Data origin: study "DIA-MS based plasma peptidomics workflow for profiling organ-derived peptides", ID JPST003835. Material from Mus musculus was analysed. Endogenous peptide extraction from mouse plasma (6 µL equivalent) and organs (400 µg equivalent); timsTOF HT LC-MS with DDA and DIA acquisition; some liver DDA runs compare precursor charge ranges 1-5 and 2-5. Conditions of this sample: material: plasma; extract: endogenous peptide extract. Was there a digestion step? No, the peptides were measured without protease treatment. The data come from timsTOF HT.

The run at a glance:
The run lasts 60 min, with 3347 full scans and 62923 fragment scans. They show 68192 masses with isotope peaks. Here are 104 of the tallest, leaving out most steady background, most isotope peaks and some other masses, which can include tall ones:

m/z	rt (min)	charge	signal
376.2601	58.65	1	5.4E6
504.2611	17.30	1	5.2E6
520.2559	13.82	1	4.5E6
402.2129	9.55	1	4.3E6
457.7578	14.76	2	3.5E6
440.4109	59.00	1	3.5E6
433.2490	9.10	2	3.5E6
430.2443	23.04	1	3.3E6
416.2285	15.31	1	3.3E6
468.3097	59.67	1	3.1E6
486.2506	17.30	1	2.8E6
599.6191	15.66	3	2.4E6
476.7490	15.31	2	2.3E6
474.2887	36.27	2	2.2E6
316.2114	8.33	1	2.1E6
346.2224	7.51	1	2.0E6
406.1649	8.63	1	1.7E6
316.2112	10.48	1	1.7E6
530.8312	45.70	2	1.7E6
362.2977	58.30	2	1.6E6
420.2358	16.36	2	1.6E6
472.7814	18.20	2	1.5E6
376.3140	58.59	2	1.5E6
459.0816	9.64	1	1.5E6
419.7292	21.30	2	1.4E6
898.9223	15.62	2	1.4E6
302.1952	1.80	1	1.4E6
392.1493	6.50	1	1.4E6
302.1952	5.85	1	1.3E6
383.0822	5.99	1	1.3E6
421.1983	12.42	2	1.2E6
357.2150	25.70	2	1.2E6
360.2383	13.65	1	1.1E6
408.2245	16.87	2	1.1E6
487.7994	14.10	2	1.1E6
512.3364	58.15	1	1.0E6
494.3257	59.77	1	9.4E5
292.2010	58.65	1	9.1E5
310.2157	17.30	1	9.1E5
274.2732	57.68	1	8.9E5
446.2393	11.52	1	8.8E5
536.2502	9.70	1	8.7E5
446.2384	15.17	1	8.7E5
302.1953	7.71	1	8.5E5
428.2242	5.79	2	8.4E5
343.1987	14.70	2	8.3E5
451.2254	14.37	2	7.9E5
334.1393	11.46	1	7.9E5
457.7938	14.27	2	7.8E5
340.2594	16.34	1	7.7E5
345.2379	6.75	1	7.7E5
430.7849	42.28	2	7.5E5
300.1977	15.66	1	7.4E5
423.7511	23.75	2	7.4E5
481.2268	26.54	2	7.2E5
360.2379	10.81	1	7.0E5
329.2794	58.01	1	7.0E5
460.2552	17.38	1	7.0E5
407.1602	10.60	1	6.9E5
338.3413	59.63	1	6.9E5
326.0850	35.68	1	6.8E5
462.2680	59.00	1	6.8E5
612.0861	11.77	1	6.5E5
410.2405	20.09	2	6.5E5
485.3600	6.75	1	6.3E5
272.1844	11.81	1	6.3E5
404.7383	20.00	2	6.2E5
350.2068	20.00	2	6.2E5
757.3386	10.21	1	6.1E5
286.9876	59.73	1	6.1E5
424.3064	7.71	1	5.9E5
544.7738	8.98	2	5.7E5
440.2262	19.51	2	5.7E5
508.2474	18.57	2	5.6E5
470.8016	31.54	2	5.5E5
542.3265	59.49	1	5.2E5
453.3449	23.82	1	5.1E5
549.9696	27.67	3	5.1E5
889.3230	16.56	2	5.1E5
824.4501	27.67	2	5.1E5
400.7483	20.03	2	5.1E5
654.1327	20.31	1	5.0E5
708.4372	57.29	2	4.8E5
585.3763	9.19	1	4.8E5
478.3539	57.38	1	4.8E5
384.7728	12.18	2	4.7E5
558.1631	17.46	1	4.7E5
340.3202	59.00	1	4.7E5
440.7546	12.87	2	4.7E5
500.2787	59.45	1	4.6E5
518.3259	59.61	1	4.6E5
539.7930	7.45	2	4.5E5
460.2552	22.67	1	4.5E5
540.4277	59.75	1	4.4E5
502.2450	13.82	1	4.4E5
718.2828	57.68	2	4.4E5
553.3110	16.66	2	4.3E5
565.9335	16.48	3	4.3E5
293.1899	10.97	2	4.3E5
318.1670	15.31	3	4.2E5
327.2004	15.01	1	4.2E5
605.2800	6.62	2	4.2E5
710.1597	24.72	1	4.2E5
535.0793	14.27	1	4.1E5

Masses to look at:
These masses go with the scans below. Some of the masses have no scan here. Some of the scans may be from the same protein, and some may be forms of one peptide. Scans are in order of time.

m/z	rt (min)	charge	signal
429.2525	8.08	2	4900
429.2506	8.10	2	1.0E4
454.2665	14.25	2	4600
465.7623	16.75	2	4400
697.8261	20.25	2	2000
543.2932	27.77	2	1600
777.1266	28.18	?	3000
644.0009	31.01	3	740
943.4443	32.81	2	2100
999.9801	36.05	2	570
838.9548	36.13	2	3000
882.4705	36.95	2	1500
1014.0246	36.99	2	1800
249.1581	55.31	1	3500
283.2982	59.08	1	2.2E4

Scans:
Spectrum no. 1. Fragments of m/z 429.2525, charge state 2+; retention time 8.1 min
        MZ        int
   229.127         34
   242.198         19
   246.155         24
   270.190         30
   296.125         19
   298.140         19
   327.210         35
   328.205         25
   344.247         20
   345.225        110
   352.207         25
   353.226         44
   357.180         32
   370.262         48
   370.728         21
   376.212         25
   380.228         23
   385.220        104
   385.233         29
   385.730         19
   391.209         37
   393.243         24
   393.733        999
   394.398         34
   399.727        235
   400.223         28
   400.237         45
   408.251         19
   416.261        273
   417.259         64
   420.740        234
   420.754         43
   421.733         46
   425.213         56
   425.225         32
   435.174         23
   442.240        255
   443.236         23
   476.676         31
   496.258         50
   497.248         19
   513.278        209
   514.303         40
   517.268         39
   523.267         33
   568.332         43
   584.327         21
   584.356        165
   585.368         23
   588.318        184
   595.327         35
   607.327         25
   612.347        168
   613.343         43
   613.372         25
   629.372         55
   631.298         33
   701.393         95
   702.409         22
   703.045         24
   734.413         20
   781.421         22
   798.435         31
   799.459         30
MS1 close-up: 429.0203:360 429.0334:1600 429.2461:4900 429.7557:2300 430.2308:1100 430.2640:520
Likeliest peptide: RLGDAVRA (very high, 99%)
Fragment assignments: 229.127: y2-NH3+; 242.198: a2+; 246.155: y2+; 270.190: b2+; 327.210: b3+; 345.225: y3+; 376.212: b7-NH3++; 416.261: y4+; 420.740: precursor-NH3++; 425.213: b4-NH3+; 442.240: b4+; 513.278: b5+; 612.347: b6+; 701.393: y7+

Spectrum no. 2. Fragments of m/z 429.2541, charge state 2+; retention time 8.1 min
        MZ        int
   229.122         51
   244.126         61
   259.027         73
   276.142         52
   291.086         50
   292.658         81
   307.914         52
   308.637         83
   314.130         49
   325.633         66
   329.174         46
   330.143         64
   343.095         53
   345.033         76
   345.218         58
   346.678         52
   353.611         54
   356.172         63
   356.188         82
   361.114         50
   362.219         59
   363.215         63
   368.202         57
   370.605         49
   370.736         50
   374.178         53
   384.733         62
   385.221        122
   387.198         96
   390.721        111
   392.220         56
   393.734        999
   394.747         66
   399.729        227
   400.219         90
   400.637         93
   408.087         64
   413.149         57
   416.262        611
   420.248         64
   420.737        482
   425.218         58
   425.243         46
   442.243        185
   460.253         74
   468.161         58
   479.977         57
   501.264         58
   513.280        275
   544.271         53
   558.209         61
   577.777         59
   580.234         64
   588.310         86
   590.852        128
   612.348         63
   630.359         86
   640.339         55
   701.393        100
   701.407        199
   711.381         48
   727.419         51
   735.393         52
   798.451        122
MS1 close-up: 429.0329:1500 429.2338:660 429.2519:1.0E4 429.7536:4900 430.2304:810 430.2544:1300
Same precursor as scan 1 and at about the same time. Recurring here: scan 1's b4+, b5+, b6+, y4+ and y7+.
Likeliest peptide: RLGDAVRA (very high, 99%)
Fragment assignments: 384.733: b7++; 416.262: y4+; 420.248: precursor-H2O++; 420.737: precursor-NH3++; 425.218: b4-NH3+; 442.243: b4+; 513.280: b5+; 588.310: y6+; 612.348: b6+; 701.393: y7+

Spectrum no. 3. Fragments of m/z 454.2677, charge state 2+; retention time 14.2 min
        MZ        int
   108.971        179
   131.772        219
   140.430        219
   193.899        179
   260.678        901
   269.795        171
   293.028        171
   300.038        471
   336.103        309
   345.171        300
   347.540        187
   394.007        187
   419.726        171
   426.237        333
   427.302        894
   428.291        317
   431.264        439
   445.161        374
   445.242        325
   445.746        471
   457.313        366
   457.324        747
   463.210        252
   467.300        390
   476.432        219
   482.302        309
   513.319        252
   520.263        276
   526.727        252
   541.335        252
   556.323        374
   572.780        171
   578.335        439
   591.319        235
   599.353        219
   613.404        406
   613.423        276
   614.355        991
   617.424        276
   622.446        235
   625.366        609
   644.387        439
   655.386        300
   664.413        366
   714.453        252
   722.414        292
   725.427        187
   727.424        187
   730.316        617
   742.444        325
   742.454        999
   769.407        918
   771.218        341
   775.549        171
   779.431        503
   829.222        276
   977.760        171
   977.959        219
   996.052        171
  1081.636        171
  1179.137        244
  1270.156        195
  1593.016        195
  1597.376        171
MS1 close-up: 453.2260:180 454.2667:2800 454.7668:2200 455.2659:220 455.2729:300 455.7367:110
Likeliest peptide: unidentified

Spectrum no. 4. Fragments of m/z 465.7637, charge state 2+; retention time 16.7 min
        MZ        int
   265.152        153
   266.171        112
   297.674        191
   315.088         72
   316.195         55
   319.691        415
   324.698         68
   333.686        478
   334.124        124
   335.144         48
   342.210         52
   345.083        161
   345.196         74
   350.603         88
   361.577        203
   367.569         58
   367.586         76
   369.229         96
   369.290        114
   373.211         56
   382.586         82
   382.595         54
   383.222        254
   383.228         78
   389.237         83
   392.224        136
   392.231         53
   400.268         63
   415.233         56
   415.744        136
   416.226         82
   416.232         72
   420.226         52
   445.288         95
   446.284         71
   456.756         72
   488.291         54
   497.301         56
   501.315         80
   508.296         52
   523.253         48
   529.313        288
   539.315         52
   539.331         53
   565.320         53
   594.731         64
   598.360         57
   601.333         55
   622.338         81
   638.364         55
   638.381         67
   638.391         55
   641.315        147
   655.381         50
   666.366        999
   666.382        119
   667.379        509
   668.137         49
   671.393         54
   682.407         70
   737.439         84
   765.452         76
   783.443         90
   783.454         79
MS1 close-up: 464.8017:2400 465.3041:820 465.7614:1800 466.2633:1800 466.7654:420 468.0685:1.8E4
Likeliest peptide: TGTRIHVF (very high, 98%)
Fragment assignments: 265.152: y2+; 333.686: b6++; 383.222: b7++; 415.233: y7++; 416.226: b4+; 456.756: precursor-H2O++; 501.315: a5+; 508.296: int(TRIH); 529.313: b5+; 666.366: b6+; 671.393: y5+; 737.439: a7+; 765.452: b7+

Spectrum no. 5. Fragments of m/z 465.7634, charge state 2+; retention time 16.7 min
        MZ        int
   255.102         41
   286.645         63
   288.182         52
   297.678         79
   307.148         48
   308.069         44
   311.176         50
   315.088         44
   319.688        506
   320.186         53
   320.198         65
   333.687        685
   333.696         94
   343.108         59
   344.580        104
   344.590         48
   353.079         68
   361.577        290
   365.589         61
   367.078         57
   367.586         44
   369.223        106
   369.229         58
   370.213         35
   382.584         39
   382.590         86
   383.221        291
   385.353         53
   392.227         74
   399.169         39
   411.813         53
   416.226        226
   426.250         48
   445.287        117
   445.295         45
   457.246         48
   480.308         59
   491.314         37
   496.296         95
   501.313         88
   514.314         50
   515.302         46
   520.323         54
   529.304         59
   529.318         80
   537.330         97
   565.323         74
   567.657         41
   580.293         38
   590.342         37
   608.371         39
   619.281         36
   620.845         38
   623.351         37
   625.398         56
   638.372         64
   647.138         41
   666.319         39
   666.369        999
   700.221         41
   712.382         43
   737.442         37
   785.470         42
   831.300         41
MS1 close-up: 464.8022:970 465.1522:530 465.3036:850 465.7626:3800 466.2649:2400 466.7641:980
The same precursor as scan 4 and at about the same time. Shared peaks include that scan's b4+, b5+, b6+, b6++ and b7++.
Likeliest peptide: TGTRIHVF (high, 90%)
Fragment assignments: 333.687: b6++; 383.221: b7++; 416.226: b4+; 457.246: precursor-NH3++; 501.313: a5+; 515.302: y4+; 529.304: b5+; 638.372: a6+; 666.369: b6+

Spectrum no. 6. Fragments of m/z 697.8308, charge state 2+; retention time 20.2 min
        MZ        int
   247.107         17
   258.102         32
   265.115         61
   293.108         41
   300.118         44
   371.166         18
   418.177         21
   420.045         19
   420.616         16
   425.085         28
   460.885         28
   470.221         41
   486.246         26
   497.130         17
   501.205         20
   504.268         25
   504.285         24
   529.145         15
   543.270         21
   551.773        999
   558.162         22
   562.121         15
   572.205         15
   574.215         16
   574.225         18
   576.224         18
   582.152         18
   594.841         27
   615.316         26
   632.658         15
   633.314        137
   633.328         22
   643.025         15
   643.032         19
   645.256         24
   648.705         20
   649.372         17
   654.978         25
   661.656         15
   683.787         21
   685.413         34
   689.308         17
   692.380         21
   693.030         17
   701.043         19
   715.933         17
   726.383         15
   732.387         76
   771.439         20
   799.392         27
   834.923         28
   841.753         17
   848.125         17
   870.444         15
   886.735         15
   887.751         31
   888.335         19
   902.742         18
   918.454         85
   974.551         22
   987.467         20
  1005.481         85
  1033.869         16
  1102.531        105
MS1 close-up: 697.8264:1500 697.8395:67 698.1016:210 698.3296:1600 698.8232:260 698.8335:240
Likeliest peptide: EYPSDAVEEVTR (high, 95%)
Fragment assignments: 265.115: a2+; 293.108: b2+; 300.118: int(PSD); 470.221: int(PSDAV); 504.285: y4+; 551.773: y10++; 574.215: b5-H2O+; 615.316: y5-H2O+; 633.314: y5+; 645.256: b6-H2O+; 689.308: precursor-NH3++; 732.387: y6+; 918.454: y8+; 987.467: y9-H2O+; 1005.481: y9+; 1102.531: y10+

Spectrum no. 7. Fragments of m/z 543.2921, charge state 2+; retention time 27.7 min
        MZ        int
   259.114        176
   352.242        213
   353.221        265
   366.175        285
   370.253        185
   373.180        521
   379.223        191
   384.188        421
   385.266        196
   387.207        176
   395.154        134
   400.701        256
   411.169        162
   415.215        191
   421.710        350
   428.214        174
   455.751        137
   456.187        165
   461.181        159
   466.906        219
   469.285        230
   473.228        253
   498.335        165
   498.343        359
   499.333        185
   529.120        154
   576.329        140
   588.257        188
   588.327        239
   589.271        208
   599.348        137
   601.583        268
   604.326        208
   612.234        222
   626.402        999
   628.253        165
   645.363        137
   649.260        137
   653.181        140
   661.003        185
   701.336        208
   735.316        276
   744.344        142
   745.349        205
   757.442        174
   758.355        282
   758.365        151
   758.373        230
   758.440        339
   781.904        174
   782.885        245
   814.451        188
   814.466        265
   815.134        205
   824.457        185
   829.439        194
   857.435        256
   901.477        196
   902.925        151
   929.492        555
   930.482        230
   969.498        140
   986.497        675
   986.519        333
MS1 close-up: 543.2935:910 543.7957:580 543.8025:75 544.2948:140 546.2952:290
Likeliest peptide: VGDGMQRLPL (very high, 99%)
Fragment assignments: 379.223: y6++; 498.343: y4+; 626.402: y5+; 744.344: b7+; 757.442: y6+; 814.466: y7+; 829.439: a8+; 857.435: b8+; 929.492: y8+; 986.519: y9+

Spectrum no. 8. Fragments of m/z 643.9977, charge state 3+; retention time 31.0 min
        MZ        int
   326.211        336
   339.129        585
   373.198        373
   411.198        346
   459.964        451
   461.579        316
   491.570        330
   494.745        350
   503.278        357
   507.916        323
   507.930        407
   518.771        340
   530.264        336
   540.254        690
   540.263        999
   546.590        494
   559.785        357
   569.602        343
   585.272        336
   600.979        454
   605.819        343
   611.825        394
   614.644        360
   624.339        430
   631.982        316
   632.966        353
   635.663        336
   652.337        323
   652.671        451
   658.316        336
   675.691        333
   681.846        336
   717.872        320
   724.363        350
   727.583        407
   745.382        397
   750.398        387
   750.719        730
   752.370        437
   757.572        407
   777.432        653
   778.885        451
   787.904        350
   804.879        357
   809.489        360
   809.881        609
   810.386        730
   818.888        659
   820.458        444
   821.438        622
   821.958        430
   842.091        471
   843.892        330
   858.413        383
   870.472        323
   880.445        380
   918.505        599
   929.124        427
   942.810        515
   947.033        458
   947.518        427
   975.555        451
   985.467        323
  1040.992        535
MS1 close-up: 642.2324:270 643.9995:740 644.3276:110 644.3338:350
Likeliest peptide: unknown

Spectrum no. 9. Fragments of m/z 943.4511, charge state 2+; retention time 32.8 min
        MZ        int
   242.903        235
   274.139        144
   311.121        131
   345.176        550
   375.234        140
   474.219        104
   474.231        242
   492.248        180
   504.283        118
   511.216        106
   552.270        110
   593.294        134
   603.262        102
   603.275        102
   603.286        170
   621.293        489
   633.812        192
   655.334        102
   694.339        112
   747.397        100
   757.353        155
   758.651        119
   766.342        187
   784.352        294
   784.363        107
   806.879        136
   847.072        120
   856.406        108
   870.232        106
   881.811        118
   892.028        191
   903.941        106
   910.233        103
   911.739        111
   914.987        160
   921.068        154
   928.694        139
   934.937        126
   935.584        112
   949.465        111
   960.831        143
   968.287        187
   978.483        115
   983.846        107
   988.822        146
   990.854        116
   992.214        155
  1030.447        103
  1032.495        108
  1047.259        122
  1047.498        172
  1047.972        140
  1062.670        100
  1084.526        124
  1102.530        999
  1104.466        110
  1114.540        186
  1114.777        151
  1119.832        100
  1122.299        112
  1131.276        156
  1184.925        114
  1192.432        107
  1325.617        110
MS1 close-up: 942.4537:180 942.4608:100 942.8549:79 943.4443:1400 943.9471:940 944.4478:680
Against scan 6, the neutral mass is about 491.24 Da heavier. Recurring here: scan 6's y4+ and y10+. Shifted by that mass: scan 6's b2+ to 784.352 (b7+ here).
Likeliest peptide: SSVAFEYPSDAVEEVTR (very high, 99%)
Fragment assignments: 274.139: b3+; 345.176: b4+; 375.234: y3+; 474.231: b5-H2O+; 492.248: b5+; 504.283: y4+; 511.216: int(AFEY); 593.294: a6+; 603.275: b6-H2O+; 621.293: b6+; 766.342: b7-H2O+; 784.352: b7+; 806.879: y14++; 856.406: y15++; 934.937: precursor-NH3++; 1084.526: y10-H2O+; 1102.530: y10+

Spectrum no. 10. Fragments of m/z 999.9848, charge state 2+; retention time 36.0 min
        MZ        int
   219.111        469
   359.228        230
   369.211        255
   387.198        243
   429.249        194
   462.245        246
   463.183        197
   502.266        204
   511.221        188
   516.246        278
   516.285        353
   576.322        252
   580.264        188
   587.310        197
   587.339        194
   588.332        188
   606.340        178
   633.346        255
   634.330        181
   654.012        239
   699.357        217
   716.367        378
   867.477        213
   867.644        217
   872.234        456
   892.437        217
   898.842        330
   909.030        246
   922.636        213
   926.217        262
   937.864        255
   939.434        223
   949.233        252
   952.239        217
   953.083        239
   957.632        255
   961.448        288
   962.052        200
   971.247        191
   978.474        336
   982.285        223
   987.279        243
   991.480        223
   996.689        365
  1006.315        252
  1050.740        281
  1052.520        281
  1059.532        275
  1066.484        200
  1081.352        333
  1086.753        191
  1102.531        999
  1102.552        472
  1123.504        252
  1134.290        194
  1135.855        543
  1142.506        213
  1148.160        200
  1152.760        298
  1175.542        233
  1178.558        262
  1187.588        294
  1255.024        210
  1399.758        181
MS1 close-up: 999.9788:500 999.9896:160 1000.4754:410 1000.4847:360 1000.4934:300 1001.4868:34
Likeliest peptide: LSSVAFEYPSDAVEEVTR (low, 45%) or something unlisted (low, 55%)
Fragment assignments: 369.211: b4-H2O+; 587.310: b6-H2O+; 716.367: b7-H2O+; 991.480: precursor-NH3++; 1102.531: y10+; 1178.558: b11-H2O+

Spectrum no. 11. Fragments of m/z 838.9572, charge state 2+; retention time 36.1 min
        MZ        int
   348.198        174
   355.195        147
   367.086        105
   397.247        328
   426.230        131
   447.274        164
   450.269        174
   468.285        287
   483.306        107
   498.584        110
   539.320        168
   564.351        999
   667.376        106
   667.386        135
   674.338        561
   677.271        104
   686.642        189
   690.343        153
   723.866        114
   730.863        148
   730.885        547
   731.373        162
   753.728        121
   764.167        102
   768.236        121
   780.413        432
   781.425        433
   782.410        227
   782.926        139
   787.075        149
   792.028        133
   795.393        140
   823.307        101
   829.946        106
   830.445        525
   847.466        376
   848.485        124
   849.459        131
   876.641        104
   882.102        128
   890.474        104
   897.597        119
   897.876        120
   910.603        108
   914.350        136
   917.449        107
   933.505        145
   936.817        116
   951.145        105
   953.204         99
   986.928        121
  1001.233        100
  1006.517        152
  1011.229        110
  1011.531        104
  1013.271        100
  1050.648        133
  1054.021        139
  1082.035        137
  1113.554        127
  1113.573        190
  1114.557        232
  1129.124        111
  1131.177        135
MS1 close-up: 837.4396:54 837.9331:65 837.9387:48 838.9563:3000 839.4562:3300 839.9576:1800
Likeliest peptide: LPSVAAQYPADPHLVV (very high, 99%)
Fragment assignments: 355.195: int(PSVA); 397.247: b4+; 447.274: int(PHLV); 450.269: b5-H2O+; 468.285: b5+; 539.320: b6+; 564.351: y5+; 667.376: b7+; 674.338: b13++; 730.885: b14++; 780.413: b15++; 782.410: y15++; 829.946: precursor-H2O++; 830.445: b8+; 847.466: y8+; 1113.554: b11+

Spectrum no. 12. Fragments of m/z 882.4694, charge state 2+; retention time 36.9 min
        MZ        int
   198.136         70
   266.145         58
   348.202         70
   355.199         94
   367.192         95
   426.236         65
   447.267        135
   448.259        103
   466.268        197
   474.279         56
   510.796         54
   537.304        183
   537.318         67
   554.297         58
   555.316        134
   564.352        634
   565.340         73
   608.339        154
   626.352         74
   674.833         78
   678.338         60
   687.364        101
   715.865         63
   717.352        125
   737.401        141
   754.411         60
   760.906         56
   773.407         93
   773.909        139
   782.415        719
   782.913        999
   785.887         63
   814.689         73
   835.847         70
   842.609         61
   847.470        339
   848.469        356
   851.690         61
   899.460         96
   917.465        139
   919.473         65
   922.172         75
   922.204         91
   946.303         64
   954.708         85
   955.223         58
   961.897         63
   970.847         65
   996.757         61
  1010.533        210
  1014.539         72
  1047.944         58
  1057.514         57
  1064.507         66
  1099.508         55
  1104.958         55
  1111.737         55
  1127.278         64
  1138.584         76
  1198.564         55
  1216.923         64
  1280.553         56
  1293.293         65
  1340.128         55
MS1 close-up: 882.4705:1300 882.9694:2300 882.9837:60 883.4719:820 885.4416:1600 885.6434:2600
Against scan 11, this peptide measures about 87.02 Da heavier. Recurring here: that scan's y5+, y8+ and y15++. Moved by the same mass: that scan's b5+ to 555.316 (b6+ here), b6+ to 626.352 (b7+ here), b7+ to 754.411 (b8+ here).
Likeliest peptide: SLPSVAAQYPADPHLVV (high, 90%)
Fragment assignments: 348.202: int(PHL); 355.199: int(PSVA); 426.236: int(PSVAA); 466.268: b5-H2O+; 537.304: b6-H2O+; 554.297: int(PSVAAQ); 555.316: b6+; 564.352: y5+; 608.339: b7-H2O+; 626.352: b7+; 754.411: b8+; 773.407: y15-H2O++; 773.909: y15-H2O++ 13C; 782.415: y15++; 782.913: y15++ 13C; 847.470: y8+; 848.469: y8+ 13C; 899.460: b9-H2O+; 1010.533: y9+; 1138.584: y10+

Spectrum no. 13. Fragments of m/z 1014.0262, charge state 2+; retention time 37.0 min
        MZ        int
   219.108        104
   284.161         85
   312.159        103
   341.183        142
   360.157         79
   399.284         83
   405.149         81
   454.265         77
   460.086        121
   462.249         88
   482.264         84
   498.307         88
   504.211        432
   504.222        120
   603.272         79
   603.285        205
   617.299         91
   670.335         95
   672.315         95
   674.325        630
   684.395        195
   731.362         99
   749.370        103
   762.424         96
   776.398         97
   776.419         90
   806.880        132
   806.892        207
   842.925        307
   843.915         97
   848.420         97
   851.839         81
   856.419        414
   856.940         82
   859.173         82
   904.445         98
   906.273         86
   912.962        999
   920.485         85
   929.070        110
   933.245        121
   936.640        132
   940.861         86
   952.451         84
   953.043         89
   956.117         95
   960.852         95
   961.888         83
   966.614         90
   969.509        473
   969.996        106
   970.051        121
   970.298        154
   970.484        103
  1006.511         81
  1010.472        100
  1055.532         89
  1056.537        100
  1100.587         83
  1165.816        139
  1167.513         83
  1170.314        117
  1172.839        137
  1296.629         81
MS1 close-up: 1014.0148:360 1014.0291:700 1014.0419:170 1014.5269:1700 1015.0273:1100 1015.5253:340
Likeliest peptide: GSEMVVAGKLQDQGPDVLLA (very high, 99%)
Fragment assignments: 360.157: int(EMV); 405.149: b4+; 504.211: b5+; 603.285: b6+; 674.325: b7+; 684.395: y7+; 749.370: b15++; 762.424: y15++; 806.880: b16++; 856.419: b17++; 904.445: b18-NH3++; 912.962: b18++; 969.509: b19++; 1055.532: y10+; 1056.537: y10+ 13C; 1100.587: b11+

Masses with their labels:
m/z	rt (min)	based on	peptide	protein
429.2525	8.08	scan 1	RLGDAVRA	Itih4
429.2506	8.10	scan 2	RLGDAVRA	Itih4
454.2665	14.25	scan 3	not assigned	-
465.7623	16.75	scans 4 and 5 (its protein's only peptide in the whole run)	TGTRIHVF	Entpd6 (rests on one peptide)
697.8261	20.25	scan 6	EYPSDAVEEVTR	Itih4
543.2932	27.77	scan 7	VGDGMQRLPL	Itih4
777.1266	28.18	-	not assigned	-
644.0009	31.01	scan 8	not assigned	-
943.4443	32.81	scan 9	SSVAFEYPSDAVEEVTR	Itih4
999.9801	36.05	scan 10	LSSVAFEYPSDAVEEVTR (only a guess)	Itih4, if the peptide is right
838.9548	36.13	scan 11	LPSVAAQYPADPHLVV	Itih4
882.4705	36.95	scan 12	SLPSVAAQYPADPHLVV	Itih4
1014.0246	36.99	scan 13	GSEMVVAGKLQDQGPDVLLA	Itih4
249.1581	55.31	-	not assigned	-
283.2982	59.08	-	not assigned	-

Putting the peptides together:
- Scans 1, 2, 6, 7, 9, 11, 12 and 13: 7 peptides of Inter alpha-trypsin inhibitor, heavy chain 4 (Itih4, A6X935). These scans cover residues 463-479, 488-507, 611-620, 649-656 and 708-724 of its 942 residues. Scan 10 may belong here too.